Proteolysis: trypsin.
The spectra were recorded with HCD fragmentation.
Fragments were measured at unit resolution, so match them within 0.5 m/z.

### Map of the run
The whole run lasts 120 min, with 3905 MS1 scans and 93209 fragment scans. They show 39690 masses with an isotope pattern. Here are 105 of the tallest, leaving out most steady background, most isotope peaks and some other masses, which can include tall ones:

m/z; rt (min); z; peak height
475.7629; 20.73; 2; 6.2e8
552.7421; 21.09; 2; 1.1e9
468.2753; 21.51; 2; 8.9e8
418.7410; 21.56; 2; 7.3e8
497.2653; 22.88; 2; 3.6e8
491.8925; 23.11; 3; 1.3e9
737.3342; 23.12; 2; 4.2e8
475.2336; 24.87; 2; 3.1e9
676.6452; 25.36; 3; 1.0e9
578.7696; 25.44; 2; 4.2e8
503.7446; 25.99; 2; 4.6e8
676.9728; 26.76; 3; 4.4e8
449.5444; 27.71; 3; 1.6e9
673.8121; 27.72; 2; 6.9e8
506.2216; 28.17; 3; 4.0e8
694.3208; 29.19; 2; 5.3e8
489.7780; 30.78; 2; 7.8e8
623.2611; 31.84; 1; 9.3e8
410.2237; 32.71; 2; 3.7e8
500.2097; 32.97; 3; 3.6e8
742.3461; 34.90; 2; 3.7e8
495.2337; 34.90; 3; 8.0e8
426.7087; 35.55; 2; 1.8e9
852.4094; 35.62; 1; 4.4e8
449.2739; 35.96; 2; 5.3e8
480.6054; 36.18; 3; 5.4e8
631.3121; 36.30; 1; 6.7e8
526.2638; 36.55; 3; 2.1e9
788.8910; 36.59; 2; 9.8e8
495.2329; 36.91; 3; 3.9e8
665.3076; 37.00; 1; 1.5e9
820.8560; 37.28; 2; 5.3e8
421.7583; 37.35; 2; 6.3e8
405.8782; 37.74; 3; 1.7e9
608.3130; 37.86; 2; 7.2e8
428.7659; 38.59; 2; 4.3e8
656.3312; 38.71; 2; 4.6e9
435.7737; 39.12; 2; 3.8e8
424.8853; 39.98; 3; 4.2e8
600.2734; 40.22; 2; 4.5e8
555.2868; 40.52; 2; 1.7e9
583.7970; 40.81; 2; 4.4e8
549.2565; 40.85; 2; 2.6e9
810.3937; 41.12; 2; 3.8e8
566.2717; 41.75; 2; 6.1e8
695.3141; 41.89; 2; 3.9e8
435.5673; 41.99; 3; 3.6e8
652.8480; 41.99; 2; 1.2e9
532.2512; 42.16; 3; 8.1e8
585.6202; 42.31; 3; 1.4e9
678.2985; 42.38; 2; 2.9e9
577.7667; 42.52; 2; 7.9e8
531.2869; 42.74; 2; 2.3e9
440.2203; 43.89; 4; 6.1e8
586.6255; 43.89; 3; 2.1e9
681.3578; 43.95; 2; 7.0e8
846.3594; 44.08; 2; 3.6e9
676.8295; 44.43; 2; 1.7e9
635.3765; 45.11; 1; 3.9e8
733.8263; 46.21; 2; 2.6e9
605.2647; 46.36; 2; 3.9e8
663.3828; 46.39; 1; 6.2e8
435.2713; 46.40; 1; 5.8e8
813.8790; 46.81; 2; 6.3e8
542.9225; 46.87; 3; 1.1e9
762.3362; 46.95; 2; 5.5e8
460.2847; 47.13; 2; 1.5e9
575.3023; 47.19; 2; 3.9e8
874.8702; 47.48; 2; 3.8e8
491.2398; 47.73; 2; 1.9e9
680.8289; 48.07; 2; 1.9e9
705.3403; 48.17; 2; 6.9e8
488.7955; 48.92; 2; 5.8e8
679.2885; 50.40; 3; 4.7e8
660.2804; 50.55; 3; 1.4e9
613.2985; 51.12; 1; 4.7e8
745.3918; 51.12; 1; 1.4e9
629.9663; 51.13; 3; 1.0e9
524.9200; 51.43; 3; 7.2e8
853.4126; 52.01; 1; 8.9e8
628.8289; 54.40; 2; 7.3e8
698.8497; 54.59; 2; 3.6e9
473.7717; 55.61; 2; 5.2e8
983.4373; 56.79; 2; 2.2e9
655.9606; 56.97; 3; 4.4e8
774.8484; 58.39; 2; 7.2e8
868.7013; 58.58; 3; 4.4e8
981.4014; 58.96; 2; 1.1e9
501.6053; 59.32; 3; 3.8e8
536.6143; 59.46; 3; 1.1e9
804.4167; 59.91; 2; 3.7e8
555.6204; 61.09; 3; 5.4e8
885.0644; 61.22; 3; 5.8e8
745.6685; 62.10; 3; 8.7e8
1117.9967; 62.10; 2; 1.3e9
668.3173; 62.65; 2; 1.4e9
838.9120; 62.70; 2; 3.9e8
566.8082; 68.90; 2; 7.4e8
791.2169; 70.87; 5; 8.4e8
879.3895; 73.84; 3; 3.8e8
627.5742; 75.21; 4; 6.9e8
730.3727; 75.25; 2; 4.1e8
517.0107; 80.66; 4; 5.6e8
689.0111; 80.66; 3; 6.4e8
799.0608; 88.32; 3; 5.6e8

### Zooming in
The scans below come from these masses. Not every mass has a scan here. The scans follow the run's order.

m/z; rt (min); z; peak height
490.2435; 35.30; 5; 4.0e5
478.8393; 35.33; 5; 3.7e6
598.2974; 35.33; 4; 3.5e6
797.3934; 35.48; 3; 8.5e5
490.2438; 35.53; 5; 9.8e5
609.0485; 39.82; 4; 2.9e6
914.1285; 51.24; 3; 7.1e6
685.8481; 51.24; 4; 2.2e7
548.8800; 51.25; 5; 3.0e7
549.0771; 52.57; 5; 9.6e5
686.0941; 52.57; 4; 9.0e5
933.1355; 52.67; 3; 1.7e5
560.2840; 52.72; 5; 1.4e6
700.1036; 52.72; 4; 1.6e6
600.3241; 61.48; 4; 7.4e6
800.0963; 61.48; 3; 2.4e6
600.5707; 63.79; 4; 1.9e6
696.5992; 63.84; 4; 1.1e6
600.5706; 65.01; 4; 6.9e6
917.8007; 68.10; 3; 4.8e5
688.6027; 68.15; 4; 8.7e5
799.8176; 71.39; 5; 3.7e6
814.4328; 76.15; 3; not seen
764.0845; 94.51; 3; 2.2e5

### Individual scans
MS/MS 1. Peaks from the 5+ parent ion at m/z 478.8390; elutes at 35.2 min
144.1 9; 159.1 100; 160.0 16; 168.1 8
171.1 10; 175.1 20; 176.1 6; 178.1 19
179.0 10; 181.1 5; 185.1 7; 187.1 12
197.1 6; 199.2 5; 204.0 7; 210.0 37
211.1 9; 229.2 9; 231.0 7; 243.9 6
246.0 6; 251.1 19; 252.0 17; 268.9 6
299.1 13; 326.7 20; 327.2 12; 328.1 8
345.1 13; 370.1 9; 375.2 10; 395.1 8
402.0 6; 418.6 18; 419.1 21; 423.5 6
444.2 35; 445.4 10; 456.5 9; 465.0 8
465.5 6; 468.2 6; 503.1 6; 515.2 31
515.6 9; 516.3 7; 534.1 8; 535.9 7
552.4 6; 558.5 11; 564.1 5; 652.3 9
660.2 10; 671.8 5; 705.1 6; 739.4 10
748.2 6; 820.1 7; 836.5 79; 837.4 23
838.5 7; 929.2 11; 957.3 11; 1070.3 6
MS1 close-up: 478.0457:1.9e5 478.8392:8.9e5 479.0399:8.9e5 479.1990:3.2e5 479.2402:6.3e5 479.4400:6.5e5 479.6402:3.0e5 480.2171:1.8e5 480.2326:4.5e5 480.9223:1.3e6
Fragment assignments: a2 at 159.1 | y1 at 175.1 | b2 at 187.1 | y2-NH3 at 229.2 | y2 at 246.0 | y6 2+ at 326.7 | y3 at 345.1 | y4 at 444.2 | y4 M+1 at 445.4 | y5 at 515.2 | y6 at 652.3 | y7 at 739.4 | y8 at 836.5
Proposed sequence: SVDDYHEC[+57.0215]HLAKVPSHAVVAR, probability 99%

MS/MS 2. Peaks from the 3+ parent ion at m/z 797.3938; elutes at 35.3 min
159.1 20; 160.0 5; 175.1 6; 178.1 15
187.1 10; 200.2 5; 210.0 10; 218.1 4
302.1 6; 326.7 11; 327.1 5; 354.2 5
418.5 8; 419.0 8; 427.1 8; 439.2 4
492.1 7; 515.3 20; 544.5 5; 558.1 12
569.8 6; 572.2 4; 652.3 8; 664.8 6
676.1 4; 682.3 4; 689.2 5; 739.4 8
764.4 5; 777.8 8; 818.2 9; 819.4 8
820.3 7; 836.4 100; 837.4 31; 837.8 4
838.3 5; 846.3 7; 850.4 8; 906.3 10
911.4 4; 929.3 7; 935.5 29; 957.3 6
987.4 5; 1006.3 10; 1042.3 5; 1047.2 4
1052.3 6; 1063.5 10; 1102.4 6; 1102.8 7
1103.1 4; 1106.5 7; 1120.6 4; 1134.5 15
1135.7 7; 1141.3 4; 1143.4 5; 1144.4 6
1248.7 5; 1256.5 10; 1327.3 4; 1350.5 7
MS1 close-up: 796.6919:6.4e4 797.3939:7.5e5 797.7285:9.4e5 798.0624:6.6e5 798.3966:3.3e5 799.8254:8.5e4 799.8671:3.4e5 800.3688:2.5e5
The same neutral mass as scan 1, at another charge and at about the same time. The peaks in common include scan 1's b2, y1, y5, y6, y6 2+, y7 and y8.
Fragment assignments: a2 at 159.1 | y1 at 175.1 | b2 at 187.1 | b3 at 302.1 | y6 2+ at 326.7 | y8 2+ at 419.0 | y5 at 515.3 | b9 2+ at 572.2 | y6 at 652.3 | a6 at 689.2 | y7 at 739.4 | b13 2+ at 777.8 | y8 at 836.4 | b7 at 846.3 | y16 2+ at 906.3 | y9 at 935.5 | y17 2+ at 987.4 | b8 at 1006.3 | y10 at 1063.5 | y19 2+ at 1102.4 | y11 at 1134.5 | y11 M+1 at 1135.7 | b9 at 1143.4 | b10 at 1256.5 | b11 at 1327.3
Proposed sequence: SVDDYHEC[+57.0215]HLAKVPSHAVVAR, probability 99%

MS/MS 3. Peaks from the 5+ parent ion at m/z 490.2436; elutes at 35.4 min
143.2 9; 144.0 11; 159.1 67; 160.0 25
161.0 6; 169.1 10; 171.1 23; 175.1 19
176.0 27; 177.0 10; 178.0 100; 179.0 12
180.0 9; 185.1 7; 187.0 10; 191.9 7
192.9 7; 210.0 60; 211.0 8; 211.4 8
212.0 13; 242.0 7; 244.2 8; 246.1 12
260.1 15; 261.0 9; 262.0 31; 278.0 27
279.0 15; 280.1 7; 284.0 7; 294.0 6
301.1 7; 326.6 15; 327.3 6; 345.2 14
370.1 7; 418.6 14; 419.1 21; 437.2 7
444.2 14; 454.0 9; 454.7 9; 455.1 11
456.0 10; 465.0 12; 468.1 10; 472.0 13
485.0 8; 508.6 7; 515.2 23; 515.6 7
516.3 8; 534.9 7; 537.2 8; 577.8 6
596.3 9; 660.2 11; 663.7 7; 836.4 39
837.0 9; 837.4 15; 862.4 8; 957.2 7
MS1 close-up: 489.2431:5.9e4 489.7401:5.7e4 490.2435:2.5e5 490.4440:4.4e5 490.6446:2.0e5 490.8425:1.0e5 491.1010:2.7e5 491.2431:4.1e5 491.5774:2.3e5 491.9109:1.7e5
Fragment assignments: a2 at 159.1 | b2-H2O at 169.1 | y1 at 175.1 | b2 at 187.0 | y2 at 246.1 | b3-H2O at 284.0 | y6 2+ at 326.6 | y3 at 345.2 | y7 2+ at 370.1 | y4 at 444.2 | y5 at 515.2 | y14 3+ at 515.6 | y8 at 836.4
Proposed sequence: SVDDYH[+57.0215]EC[+57.0215]HLAKVPSHAVVAR, probability 25%; [+57.0215]-SVDDYHEC[+57.0215]HLAKVPSHAVVAR, probability 15%; SVDD[+57.0215]YHEC[+57.0215]HLAKVPSHAVVAR, probability 15%; SVD[+57.0215]DYHEC[+57.0215]HLAKVPSHAVVAR, probability 10%

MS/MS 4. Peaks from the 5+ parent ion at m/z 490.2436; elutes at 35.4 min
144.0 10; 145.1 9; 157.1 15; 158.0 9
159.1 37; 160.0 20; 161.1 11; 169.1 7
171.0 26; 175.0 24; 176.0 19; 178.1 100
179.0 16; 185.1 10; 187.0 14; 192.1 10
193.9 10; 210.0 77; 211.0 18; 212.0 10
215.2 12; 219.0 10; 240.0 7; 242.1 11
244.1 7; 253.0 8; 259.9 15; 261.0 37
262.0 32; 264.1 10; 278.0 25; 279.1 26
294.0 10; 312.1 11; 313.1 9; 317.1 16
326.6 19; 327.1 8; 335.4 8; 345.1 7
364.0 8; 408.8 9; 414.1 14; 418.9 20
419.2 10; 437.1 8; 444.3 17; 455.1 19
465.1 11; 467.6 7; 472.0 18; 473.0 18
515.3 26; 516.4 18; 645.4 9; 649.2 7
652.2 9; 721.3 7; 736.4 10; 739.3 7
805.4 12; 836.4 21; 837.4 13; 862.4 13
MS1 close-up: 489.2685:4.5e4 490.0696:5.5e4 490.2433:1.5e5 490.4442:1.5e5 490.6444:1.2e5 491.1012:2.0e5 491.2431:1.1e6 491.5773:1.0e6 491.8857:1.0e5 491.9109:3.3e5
Fragment assignments: y1-H2O at 157.1 | a2 at 159.1 | b2-H2O at 169.1 | y1 at 175.0 | b2 at 187.0 | y3-H2O or y6 2+ at 327.1 | y3 at 345.1 | y8 2+ at 418.9 | y4 at 444.3 | y5 at 515.3 | y6 at 652.2 | y7-H2O at 721.3 | y7 at 739.3 | y8 at 836.4
Proposed sequence: SVDDYH[+57.0215]EC[+57.0215]HLAKVPSHAVVAR, probability 30%; SVDD[+57.0215]YHEC[+57.0215]HLAKVPSHAVVAR, probability 10%; SVD[+57.0215]DYHEC[+57.0215]HLAKVPSHAVVAR, probability 10%; [+57.0215]-SVDDYHEC[+57.0215]HLAKVPSHAVVAR, probability 10%

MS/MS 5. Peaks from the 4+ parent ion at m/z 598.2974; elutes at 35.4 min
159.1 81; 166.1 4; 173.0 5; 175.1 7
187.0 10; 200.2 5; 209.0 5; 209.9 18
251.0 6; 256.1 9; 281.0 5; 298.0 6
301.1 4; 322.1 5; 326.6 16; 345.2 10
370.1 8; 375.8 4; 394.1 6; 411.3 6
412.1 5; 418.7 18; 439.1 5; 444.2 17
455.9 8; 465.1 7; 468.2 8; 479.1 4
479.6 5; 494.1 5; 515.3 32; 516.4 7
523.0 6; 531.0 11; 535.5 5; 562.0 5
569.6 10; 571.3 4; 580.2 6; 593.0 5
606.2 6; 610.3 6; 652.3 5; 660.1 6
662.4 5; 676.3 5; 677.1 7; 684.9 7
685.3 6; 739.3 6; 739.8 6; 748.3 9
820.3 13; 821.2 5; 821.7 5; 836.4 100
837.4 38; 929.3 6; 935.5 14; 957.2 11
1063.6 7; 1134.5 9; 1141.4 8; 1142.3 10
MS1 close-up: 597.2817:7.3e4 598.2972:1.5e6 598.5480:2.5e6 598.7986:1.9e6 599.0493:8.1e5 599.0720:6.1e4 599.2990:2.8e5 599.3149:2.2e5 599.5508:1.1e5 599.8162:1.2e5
The same neutral mass as scan 2, at another charge and at about the same time. Recurring here: that scan's y6, y6 2+, y7, y8, y8 2+, y9, y10 and y11.
Fragment assignments: a2 at 159.1 | y1 at 175.1 | b2 at 187.0 | y6 2+ at 326.6 | y3 at 345.2 | y8 2+ at 418.7 | y4 at 444.2 | y9 2+ at 468.2 | y5 at 515.3 | y5 M+1 at 516.4 | b5 at 580.2 | y6 at 652.3 | y7 at 739.3 | y8 at 836.4 | y9 at 935.5 | y10 at 1063.6 | y11 at 1134.5
Proposed sequence: SVDDYHEC[+57.0215]HLAKVPSHAVVAR, probability 99%

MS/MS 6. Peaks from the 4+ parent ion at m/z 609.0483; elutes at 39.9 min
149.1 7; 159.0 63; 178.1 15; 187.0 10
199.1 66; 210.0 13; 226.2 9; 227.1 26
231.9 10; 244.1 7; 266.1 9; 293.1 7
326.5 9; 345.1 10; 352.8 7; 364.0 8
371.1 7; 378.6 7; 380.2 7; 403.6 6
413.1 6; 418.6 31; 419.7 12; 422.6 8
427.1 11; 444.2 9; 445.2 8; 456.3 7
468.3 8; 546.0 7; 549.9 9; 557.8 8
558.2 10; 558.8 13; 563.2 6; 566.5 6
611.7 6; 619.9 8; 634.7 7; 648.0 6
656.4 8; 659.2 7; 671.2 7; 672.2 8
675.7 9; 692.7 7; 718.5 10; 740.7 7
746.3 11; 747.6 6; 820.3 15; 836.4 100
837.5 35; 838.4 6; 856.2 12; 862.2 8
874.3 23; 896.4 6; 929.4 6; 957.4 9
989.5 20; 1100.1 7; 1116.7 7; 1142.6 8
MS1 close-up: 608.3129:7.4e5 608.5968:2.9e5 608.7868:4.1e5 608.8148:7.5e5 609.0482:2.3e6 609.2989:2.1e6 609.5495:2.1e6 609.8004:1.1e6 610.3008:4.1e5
Fragment assignments: no ion series assigned
Proposed sequence: unassigned

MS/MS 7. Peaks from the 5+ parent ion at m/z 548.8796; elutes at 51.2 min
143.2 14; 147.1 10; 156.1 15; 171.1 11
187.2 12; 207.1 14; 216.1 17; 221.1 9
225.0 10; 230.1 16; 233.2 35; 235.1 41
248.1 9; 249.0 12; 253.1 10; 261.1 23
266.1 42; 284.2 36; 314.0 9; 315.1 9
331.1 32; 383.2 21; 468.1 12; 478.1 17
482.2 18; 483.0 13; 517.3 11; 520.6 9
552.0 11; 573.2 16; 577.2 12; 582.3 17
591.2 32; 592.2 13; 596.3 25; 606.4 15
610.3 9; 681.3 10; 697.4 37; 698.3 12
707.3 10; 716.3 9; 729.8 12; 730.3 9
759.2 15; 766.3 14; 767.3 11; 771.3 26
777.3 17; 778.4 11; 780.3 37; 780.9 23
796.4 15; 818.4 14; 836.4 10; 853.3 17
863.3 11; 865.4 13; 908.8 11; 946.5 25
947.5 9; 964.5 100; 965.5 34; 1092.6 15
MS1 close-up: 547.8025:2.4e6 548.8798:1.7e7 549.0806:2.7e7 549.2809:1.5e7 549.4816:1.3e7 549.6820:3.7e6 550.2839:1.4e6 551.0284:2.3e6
Fragment assignments: y1 at 147.1 | a2 at 233.2 | b2 at 261.1 | y2-H2O at 266.1 | y2 at 284.2 | y3 at 383.2 | y4 at 482.2 | b5-H2O at 573.2 | b5 at 591.2 | b5 M+1 at 592.2 | y5 at 610.3 | y6 at 697.4 | y6 M+1 at 698.3 | y13 2+ at 729.8 | b7 at 777.3 | y14 2+ at 780.3 | y7 at 796.4 | y16 2+ or b24 3+ at 865.4 | y9-H2O at 946.5 | y9 at 964.5 | y9 M+1 at 965.5 | y10 at 1092.6
Proposed sequence: IFTNDADFSGITNDHKPAVSQVVHK, probability 99%

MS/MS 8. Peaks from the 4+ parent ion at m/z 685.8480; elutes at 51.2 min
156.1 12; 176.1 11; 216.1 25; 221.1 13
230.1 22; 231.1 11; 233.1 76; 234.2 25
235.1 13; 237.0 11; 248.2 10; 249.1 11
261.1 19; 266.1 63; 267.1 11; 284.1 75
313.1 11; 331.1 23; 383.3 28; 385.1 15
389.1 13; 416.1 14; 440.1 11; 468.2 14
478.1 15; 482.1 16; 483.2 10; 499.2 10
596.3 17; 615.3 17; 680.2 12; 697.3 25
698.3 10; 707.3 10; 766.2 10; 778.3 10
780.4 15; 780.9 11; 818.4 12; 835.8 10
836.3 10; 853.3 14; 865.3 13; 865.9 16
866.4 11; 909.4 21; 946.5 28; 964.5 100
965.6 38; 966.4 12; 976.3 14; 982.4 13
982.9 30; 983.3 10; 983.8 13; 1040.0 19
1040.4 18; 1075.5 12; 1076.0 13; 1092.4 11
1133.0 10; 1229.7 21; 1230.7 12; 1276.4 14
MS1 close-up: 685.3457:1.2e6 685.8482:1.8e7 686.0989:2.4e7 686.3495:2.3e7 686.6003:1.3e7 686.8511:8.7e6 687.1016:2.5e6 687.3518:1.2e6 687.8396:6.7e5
The same neutral mass as scan 7, in a different charge state and at about the same time. Recurring here: scan 7's b2, y2, y3, y6, y9 and y14 2+.
Fragment assignments: a2 at 233.1 | b2 at 261.1 | y2-H2O at 266.1 | y2 at 284.1 | y3 at 383.3 | y11 2+ at 615.3 | y6 at 697.3 | y6 M+1 at 698.3 | y14 2+ at 780.4 | y16 2+ at 865.9 | y17 2+ at 909.4 | y9 at 964.5 | y9 M+1 at 965.6 | y18 2+ at 982.9 | y19 2+ at 1040.0 | y20 2+ at 1076.0 | y21 2+ at 1133.0 | y11 at 1229.7 | y11 M+1 at 1230.7
Proposed sequence: IFTNDADFSGITNDHKPAVSQVVHK, probability 99%

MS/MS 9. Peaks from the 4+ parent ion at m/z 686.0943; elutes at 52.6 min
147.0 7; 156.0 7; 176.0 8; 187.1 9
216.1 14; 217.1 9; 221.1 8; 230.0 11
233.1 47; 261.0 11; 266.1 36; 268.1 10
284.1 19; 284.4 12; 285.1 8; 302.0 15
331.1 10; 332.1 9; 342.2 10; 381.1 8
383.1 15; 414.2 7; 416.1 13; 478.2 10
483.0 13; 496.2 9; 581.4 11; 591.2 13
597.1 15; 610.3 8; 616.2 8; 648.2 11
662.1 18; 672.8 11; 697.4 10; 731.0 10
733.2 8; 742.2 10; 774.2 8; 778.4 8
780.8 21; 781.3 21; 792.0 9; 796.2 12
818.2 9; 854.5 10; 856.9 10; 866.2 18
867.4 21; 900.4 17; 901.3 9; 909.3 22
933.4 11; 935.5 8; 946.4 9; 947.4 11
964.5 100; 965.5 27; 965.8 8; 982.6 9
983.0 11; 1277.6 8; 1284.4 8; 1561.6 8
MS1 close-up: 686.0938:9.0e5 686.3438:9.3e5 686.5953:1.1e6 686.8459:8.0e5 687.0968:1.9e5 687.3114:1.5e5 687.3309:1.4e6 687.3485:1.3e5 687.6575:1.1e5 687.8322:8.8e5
Relative to scan 8, the neutral mass is about 0.99 Da heavier. Shared peaks include that scan's y2, y3, y6, y9, y14 2+, y16 2+, y17 2+ and y18 2+.
Fragment assignments: y1 at 147.0 | a2 at 233.1 | b2 at 261.0 | y2-H2O at 266.1 | y2 at 284.1 | y3 at 383.1 | y9 2+ at 483.0 | b5 at 591.2 | y5 at 610.3 | b6 at 662.1 | y12 2+ at 672.8 | y6 at 697.4 | y7-H2O at 778.4 | y14 2+ at 780.8 | y7 at 796.2 | y16-H2O 2+ at 856.9 | y16 2+ at 866.2 | y8 at 867.4 | y17-H2O 2+ at 900.4 | y17 2+ at 909.3 | y9-H2O at 946.4 | y9-NH3 at 947.4 | y9 at 964.5 | y9 M+1 at 965.5 | y18 2+ at 983.0
Proposed sequence: IFTNDADFSGITN[+0.9840]DHKPAVSQVVHK, probability 90%

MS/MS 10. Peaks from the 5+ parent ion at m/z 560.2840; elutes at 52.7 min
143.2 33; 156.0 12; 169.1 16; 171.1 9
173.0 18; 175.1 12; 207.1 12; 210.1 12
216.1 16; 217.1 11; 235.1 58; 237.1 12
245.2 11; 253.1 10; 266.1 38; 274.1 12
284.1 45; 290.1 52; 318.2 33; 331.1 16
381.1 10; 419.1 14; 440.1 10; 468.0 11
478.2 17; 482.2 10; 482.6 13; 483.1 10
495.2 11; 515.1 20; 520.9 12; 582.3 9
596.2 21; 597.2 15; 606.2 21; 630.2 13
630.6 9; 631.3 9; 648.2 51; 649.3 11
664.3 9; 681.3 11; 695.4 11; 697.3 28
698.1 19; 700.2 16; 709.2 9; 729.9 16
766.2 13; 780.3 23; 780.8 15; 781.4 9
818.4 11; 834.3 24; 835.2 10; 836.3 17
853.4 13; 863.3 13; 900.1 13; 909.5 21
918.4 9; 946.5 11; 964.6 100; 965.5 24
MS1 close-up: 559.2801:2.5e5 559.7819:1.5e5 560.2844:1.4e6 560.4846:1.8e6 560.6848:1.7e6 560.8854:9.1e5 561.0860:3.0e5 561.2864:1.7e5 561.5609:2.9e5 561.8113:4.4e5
Relative to scan 8, the neutral mass is about 57.02 Da heavier. The peaks in common include scan 8's y2, y6, y9 and y14 2+. Moved by the same mass: scan 8's b2 to 318.2.
Fragment assignments: a1 at 143.2 | b1 at 171.1 | y2-H2O at 266.1 | y2 at 284.1 | a2 at 290.1 | b2 at 318.2 | b3 at 419.1 | b5 at 648.2 | b5 M+1 at 649.3 | y6 at 697.3 | y13 2+ at 729.9 | y14 2+ at 780.3 | b7 at 834.3 | b7 M+1 at 835.2 | b15 2+ at 853.4 | y9 at 964.6 | y9 M+1 at 965.5
Proposed sequence: [+57.0215]-IFTNDADFSGITNDHKPAVSQVVHK, probability 90%

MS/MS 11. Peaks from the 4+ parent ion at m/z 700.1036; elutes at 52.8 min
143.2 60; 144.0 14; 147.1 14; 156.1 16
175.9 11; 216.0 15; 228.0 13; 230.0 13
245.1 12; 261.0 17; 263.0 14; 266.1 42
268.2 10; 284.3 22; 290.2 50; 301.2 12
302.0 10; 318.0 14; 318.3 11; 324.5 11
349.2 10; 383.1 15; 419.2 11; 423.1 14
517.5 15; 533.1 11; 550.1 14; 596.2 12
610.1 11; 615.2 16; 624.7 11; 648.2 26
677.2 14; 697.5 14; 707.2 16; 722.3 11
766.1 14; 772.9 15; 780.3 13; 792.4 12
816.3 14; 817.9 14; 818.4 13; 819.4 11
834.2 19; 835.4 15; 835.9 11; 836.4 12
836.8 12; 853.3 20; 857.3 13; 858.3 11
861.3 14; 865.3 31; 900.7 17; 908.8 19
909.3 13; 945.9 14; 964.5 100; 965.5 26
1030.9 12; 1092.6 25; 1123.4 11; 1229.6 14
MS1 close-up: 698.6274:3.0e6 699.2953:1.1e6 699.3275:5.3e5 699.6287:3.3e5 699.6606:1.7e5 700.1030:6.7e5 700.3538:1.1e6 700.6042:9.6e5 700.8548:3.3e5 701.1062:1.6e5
Same neutral mass as scan 10, in a different charge state and at about the same time. The peaks in common include that scan's b2, b3, b5, b7, b15 2+, y2, y9 and y14 2+.
Fragment assignments: a1 at 143.2 | y1 at 147.1 | y2-H2O at 266.1 | y2 at 284.3 | a2 at 290.2 | b2 at 318.0 | y6 2+ at 349.2 | y3 at 383.1 | b3 at 419.2 | b4 at 533.1 | y5 at 610.1 | b5 at 648.2 | b21 3+ at 772.9 | y14 2+ at 780.3 | b7-H2O at 816.3 | b7 at 834.2 | y15 2+ at 836.8 | b15 2+ at 853.3 | y16 2+ at 865.3 | y9 at 964.5 | y9 M+1 at 965.5 | y10 at 1092.6 | y11 at 1229.6
Proposed sequence: [+57.0215]-IFTNDADFSGITNDHKPAVSQVVHK, probability 65%

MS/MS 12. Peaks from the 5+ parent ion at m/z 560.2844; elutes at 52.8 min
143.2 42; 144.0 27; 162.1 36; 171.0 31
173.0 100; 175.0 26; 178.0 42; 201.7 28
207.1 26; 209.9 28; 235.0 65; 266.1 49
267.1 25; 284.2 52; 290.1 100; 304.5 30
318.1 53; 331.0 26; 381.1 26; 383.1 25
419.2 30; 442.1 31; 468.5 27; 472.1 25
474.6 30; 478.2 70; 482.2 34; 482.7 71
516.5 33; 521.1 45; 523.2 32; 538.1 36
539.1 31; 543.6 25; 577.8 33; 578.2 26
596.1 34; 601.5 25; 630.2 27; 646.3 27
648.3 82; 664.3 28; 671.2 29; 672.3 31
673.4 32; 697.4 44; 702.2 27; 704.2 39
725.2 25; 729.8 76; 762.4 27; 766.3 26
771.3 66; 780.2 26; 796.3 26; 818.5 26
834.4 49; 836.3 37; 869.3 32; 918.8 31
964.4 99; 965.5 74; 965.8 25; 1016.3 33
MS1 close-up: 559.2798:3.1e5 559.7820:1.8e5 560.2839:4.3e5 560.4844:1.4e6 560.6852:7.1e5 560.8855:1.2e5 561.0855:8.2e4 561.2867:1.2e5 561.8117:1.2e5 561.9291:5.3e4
The same precursor as scan 10 and at about the same time. Recurring here: that scan's b3, b5, b7, y2, y6, y9, y13 2+ and y14 2+.
Fragment assignments: b1 at 171.0 | y2-H2O at 266.1 | y2 at 284.2 | a2 at 290.1 | b2 at 318.1 | y3 at 383.1 | b3 at 419.2 | y4 at 482.2 | b5-H2O at 630.2 | b5 at 648.3 | y6 at 697.4 | y13 2+ at 729.8 | y14 2+ at 780.2 | y7 at 796.3 | b7 at 834.4 | y9 at 964.4 | y9 M+1 at 965.5 | b17 2+ at 965.8
Proposed sequence: [+57.0215]-IFTNDADFSGITNDHKPAVSQVVHK, probability 90%

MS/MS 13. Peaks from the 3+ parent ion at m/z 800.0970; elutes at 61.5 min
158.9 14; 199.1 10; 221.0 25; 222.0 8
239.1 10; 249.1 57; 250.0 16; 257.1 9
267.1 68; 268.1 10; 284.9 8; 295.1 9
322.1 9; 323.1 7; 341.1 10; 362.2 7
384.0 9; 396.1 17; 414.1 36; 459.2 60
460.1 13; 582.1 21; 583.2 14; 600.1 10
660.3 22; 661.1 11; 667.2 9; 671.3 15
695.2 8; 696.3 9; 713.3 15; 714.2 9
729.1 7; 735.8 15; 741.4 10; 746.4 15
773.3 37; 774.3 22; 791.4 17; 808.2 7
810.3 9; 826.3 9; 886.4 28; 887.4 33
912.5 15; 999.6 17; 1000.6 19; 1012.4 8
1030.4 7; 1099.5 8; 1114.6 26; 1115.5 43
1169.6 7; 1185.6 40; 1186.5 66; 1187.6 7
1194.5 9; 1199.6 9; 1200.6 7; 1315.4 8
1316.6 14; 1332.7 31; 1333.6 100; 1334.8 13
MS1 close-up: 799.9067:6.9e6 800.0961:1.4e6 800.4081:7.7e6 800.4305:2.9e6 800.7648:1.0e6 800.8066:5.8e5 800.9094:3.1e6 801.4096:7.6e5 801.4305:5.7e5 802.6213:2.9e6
Fragment assignments: immonium W at 158.9 | a2 at 199.1 | y2-H2O at 257.1 | b3 at 341.1 | y3 at 362.2 | y4 at 459.2 | y4 M+1 at 460.1 | y6 at 671.3 | b6 at 746.4 | b14-H2O 2+ at 791.4 | y8 at 912.5 | b9-NH3 at 1012.4 | y10 or b11 at 1199.6
Proposed sequence: LLNNKYPDAVATWLKPDPSQK, probability 90%

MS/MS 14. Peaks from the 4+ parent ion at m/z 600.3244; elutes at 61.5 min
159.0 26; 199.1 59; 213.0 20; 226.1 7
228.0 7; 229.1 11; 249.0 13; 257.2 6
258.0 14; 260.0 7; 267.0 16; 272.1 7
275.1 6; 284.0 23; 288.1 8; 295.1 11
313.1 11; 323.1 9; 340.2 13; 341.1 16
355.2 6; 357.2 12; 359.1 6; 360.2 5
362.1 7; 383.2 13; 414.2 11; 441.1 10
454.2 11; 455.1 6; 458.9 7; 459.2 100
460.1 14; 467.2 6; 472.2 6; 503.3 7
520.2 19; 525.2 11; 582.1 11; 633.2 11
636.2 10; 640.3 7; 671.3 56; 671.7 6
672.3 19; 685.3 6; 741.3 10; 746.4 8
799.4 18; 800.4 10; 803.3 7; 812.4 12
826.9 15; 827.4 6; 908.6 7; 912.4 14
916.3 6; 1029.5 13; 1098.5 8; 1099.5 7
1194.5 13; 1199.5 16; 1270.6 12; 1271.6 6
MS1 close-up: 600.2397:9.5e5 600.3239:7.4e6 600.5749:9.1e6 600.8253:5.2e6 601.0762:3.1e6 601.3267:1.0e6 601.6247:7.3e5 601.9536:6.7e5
Same neutral mass as scan 13, in a different charge state and at about the same time. Recurring here: that scan's b3, b6, y3, y4, y6 and y8.
Fragment assignments: immonium W at 159.0 | a2 at 199.1 | y2-H2O at 257.2 | y2-NH3 at 258.0 | y2 at 275.1 | a3 at 313.1 | b3-H2O at 323.1 | b3 at 341.1 | y3 at 362.1 | y4-H2O at 441.1 | y4 at 459.2 | y4 M+1 at 460.1 | y11 2+ at 636.2 | y6 at 671.3 | y12 2+ at 685.3 | b6 at 746.4 | y7 at 799.4 | y15 2+ at 826.9 | y16 2+ at 908.6 | y8 at 912.4 | b9 or y18 2+ at 1029.5 | y9 at 1098.5 | y10 or b11 at 1199.5 | y11 at 1270.6 | y11 M+1 at 1271.6
Proposed sequence: LLNNKYPDAVATWLKPDPSQK, probability 99%

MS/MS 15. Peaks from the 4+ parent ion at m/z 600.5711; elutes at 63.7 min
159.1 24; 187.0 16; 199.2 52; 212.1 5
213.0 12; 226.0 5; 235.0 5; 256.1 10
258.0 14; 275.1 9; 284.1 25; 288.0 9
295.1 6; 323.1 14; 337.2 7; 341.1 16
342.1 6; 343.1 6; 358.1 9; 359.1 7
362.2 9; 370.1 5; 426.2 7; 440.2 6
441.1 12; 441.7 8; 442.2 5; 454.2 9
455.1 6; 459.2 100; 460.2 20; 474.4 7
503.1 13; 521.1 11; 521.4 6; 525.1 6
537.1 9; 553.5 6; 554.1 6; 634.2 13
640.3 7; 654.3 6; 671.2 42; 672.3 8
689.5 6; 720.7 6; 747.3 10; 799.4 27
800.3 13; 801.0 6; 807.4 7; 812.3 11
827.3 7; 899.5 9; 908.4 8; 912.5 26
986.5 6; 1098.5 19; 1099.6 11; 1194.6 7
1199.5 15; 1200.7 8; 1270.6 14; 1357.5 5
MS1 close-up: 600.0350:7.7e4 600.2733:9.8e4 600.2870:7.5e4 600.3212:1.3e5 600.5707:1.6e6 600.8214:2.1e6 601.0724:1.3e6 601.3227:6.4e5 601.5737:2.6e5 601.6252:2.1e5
Relative to scan 13, this peptide measures about 0.99 Da heavier. Recurring here: that scan's y3, y4, y6 and y8.
Fragment assignments: immonium W at 159.1 | a2 at 199.2 | y2-NH3 at 258.0 | y2 at 275.1 | y3 at 362.2 | y4-H2O at 441.1 | y4 at 459.2 | y4 M+1 at 460.2 | y6-NH3 at 654.3 | y6 at 671.2 | y6 M+1 at 672.3 | y13 2+ at 720.7 | b6 at 747.3 | y7 at 799.4 | y7 M+1 at 800.3 | b14 2+ at 801.0 | y16-H2O 2+ at 899.5 | y16 2+ at 908.4 | y8 at 912.5 | y9 at 1098.5 | y9 M+1 at 1099.6 | y10 at 1199.5 | y10 M+1 at 1200.7 | y11 at 1270.6
Proposed sequence: LLN[+0.9840]NKYPDAVATWLKPDPSQK, probability 55%; LLNN[+0.9840]KYPDAVATWLKPDPSQK, probability 35%

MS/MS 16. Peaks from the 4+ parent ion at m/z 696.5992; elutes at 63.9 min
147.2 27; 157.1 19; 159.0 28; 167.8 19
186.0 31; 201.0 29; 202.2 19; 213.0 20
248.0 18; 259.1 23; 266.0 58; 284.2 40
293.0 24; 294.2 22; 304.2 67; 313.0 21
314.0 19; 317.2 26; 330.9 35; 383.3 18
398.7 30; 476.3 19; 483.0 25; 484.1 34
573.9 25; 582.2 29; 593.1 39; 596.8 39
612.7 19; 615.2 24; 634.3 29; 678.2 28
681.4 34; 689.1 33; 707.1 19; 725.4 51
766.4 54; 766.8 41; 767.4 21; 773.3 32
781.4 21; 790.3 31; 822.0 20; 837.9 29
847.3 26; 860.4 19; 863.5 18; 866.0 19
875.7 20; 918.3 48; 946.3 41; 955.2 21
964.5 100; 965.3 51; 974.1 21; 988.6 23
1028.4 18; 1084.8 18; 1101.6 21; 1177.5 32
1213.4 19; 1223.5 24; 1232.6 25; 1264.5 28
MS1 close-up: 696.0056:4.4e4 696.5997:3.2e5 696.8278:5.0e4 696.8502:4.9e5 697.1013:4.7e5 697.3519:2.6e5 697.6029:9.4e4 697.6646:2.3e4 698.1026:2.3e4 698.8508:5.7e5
Fragment assignments: y1 at 147.2 | b1 at 157.1 | y2 at 284.2 | b2 at 304.2 | y3 at 383.3 | y7 2+ at 398.7 | y9 2+ at 483.0 | b5 at 634.3 | b20 3+ at 725.4 | y9 at 964.5
Proposed sequence: [+43.0058]-IFTNDADFSGITNDHKPAVSQVVHK, probability 40%

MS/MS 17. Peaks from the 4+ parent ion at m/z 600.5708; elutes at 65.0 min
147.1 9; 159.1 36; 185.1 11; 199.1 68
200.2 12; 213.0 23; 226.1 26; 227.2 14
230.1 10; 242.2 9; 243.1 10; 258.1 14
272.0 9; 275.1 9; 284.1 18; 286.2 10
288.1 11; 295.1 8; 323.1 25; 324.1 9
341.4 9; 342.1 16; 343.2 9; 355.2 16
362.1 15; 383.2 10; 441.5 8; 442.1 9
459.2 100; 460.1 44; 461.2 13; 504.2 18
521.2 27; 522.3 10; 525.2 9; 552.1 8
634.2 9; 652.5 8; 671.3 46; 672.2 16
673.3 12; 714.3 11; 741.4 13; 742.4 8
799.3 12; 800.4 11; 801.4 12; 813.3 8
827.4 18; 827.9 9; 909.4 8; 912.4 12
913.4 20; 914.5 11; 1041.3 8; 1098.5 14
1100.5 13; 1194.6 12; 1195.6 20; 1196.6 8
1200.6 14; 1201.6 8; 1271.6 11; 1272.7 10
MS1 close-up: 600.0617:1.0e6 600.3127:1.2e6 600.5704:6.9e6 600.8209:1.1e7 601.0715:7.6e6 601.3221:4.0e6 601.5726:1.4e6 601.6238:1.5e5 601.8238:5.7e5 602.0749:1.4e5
Fragment assignments: y1 at 147.1 | immonium W at 159.1 | a2 at 199.1 | y4 2+ at 230.1 | y2-NH3 at 258.1 | y2 at 275.1 | b3 at 342.1 | y3 at 362.1 | y4 at 459.2 | y6 at 671.3 | y6 M+1 at 672.2 | y7 at 799.3 | b14 2+ at 801.4 | b7-NH3 or y15 2+ at 827.4 | y8 at 912.4 | b16 2+ at 913.4 | y9 at 1098.5 | b11 at 1200.6 | b11 M+1 at 1201.6
Proposed sequence: LLN[+0.9840]NKYPDAVATWLKPDPSQK, probability 45%; LLNN[+0.9840]KYPDAVATWLKPDPSQK, probability 25%

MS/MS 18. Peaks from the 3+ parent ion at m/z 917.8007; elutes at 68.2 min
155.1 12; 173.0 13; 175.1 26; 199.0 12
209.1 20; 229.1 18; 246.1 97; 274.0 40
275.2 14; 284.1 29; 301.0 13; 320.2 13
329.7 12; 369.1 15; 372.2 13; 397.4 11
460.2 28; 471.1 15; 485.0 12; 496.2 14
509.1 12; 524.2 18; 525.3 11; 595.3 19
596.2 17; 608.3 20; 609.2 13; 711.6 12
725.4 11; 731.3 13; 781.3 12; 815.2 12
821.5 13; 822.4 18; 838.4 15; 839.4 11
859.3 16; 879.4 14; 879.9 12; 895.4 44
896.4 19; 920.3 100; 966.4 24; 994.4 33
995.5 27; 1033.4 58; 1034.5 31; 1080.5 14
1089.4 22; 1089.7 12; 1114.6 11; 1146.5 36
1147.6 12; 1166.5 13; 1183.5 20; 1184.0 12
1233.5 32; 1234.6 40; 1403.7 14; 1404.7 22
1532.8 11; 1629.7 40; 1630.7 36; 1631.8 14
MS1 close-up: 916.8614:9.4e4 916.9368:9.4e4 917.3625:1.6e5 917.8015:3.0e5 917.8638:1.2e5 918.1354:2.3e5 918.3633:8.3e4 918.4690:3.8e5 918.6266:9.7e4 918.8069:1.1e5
Fragment assignments: y1 at 175.1 | a2 at 246.1 | b2 at 274.0 | b3-H2O at 369.1 | y4 or y8 2+ at 460.2 | a4 at 496.2 | b4 at 524.2 | b5 at 595.3 | y7 at 822.4 | b7 at 838.4 | y16 2+ at 879.4 | b8 at 895.4 | b8 M+1 at 896.4 | a9 at 966.4 | b9 at 994.4 | b9 M+1 at 995.5 | y9 at 1033.4 | y9 M+1 at 1034.5 | y21 2+ at 1114.6 | y10 at 1146.5 | y10 M+1 at 1147.6 | y22 2+ at 1183.5 | y11 at 1233.5 | y13 at 1403.7 | y14 at 1532.8 | y15 at 1629.7 | y15 M+1 at 1630.7
Proposed sequence: C[+57.0215]IIHAENGVKPEGLSLNPSQFLGDR, probability 99%

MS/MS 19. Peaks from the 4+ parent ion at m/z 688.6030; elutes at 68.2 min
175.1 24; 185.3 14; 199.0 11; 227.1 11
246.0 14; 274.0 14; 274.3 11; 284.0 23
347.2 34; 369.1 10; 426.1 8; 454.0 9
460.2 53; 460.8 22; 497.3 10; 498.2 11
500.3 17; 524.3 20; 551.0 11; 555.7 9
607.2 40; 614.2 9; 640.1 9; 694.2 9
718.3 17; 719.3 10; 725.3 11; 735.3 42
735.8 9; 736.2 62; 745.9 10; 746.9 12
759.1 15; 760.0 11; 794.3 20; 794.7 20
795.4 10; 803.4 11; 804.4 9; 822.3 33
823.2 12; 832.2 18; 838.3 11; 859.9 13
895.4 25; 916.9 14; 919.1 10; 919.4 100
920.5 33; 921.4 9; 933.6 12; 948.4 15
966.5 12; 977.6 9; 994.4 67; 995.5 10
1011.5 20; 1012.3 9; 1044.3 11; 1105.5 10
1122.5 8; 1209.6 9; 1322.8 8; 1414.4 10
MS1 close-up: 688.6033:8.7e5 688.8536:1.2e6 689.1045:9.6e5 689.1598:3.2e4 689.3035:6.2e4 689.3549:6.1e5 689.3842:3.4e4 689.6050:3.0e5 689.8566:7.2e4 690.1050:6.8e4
The same neutral mass as scan 18, at another charge and at about the same time. The peaks in common include that scan's b2, b4, b7, b8, b9, y1 and y7.
Fragment assignments: y1 at 175.1 | a2 at 246.0 | b2 at 274.0 | y3 at 347.2 | b3-H2O at 369.1 | y4 at 460.2 | b4 at 524.3 | y5 at 607.2 | y6-NH3 at 718.3 | y6-NH3 M+1 at 719.3 | y6 at 735.3 | b15 2+ at 803.4 | y7 at 822.3 | y7 M+1 at 823.2 | b7 at 838.3 | b16 2+ or b24 3+ at 859.9 | b8 at 895.4 | b17 2+ at 916.9 | y8 at 919.4 | y8 M+1 at 920.5 | a9 at 966.5 | b9 at 994.4 | b9 M+1 at 995.5 | b10-NH3 or y21-H2O 2+ at 1105.5 | b10 at 1122.5
Proposed sequence: C[+57.0215]IIHAENGVKPEGLSLNPSQFLGDR, probability 99%

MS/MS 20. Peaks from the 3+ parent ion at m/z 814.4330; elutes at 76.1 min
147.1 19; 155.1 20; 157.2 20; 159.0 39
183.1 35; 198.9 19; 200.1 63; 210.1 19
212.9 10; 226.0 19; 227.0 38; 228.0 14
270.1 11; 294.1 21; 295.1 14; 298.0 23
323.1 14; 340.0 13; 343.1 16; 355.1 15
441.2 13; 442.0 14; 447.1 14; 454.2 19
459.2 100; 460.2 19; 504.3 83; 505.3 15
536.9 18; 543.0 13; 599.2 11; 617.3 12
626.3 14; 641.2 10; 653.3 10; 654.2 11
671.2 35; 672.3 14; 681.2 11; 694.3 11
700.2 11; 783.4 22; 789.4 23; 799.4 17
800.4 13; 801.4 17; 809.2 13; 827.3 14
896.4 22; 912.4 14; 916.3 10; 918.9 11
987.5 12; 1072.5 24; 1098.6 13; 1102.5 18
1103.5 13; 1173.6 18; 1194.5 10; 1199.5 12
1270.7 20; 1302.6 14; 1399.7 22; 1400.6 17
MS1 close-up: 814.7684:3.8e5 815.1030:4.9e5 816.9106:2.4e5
Relative to scan 13, the neutral mass is about 43.01 Da heavier. The peaks in common include that scan's y4, y6 and y8. Moved by the same mass: scan 13's b6 to 789.4.
Fragment assignments: y1 at 147.1 | b1 at 157.2 | immonium W at 159.0 | b2 at 270.1 | y4-H2O at 441.2 | y4 at 459.2 | y4 M+1 at 460.2 | b9 2+ at 536.9 | b5 at 626.3 | y6-H2O at 653.3 | y6-NH3 at 654.2 | y6 at 671.2 | b18 3+ at 694.3 | b6 at 789.4 | y7 at 799.4 | y15 2+ at 827.3 | y8 at 912.4 | b9 at 1072.5 | y9 at 1098.6 | y10 at 1199.5 | y11 at 1270.7
Proposed sequence: [+43.0058]-LLNNKYPDAVATWLKPDPSQK, probability 85%

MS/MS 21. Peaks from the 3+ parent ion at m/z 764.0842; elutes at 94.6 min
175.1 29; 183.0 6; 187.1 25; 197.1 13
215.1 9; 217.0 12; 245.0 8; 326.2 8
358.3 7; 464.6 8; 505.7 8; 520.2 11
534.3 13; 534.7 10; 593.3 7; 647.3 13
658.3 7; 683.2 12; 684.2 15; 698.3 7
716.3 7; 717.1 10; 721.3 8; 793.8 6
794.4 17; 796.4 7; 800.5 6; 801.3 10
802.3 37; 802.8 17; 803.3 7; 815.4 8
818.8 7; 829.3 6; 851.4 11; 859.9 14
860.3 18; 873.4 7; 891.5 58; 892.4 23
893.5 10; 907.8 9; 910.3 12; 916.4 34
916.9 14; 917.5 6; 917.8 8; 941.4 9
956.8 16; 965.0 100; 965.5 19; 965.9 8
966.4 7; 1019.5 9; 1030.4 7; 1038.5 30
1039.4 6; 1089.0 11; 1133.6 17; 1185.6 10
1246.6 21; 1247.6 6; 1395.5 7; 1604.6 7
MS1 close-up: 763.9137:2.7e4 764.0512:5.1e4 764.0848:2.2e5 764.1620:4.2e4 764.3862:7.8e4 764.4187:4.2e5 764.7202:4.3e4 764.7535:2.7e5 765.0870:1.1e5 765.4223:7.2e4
Fragment assignments: y1 at 175.1 | a2 at 187.1 | b2-H2O at 197.1 | b2 at 215.1 | y4 at 534.3 | y5 at 647.3 | y11 2+ at 721.3 | y6 at 794.4 | y12 2+ at 802.3 | y13-NH3 2+ or y13-H2O 2+ at 851.4 | y13 2+ at 860.3 | y7-H2O at 873.4 | y7 at 891.5 | y7 M+1 at 892.4 | y14 2+ at 916.4 | y15 2+ at 965.0 | y8 at 1019.5 | y16 2+ at 1038.5 | y17 2+ at 1089.0 | y9 at 1133.6 | y10 at 1246.6 | y10 M+1 at 1247.6
Proposed sequence: LTFPLDYH[+57.0215]LNQPFIFVLR, probability 80%; LTFPLDYH[+57.0215]LNQPFLFVLR, probability 5%

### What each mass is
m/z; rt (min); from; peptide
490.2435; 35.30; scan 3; SVDDYH[+57.0215]EC[+57.0215]HLAKVPSHAVVAR (only a guess)
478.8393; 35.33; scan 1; SVDDYHEC[+57.0215]HLAKVPSHAVVAR
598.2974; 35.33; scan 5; SVDDYHEC[+57.0215]HLAKVPSHAVVAR
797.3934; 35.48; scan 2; SVDDYHEC[+57.0215]HLAKVPSHAVVAR
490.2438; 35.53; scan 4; SVDDYH[+57.0215]EC[+57.0215]HLAKVPSHAVVAR (only a guess)
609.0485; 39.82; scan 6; not assigned
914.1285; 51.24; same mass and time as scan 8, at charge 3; IFTNDADFSGITNDHKPAVSQVVHK
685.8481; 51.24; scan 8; IFTNDADFSGITNDHKPAVSQVVHK
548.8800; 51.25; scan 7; IFTNDADFSGITNDHKPAVSQVVHK
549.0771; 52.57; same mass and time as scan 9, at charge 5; IFTNDADFSGITN[+0.9840]DHKPAVSQVVHK
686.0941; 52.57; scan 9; IFTNDADFSGITN[+0.9840]DHKPAVSQVVHK
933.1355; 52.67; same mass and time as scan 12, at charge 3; [+57.0215]-IFTNDADFSGITNDHKPAVSQVVHK
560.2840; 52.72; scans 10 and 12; [+57.0215]-IFTNDADFSGITNDHKPAVSQVVHK
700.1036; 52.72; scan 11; [+57.0215]-IFTNDADFSGITNDHKPAVSQVVHK (uncertain)
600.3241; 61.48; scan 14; LLNNKYPDAVATWLKPDPSQK
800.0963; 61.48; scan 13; LLNNKYPDAVATWLKPDPSQK
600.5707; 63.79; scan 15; LLN[+0.9840]NKYPDAVATWLKPDPSQK (site uncertain)
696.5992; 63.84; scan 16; [+43.0058]-IFTNDADFSGITNDHKPAVSQVVHK (only a guess)
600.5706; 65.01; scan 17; LLN[+0.9840]NKYPDAVATWLKPDPSQK (only a guess)
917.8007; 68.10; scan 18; C[+57.0215]IIHAENGVKPEGLSLNPSQFLGDR
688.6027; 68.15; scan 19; C[+57.0215]IIHAENGVKPEGLSLNPSQFLGDR
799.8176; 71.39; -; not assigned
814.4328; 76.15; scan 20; [+43.0058]-LLNNKYPDAVATWLKPDPSQK
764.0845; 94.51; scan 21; LTFPLDYH[+57.0215]LNQPFIFVLR (I or L uncertain)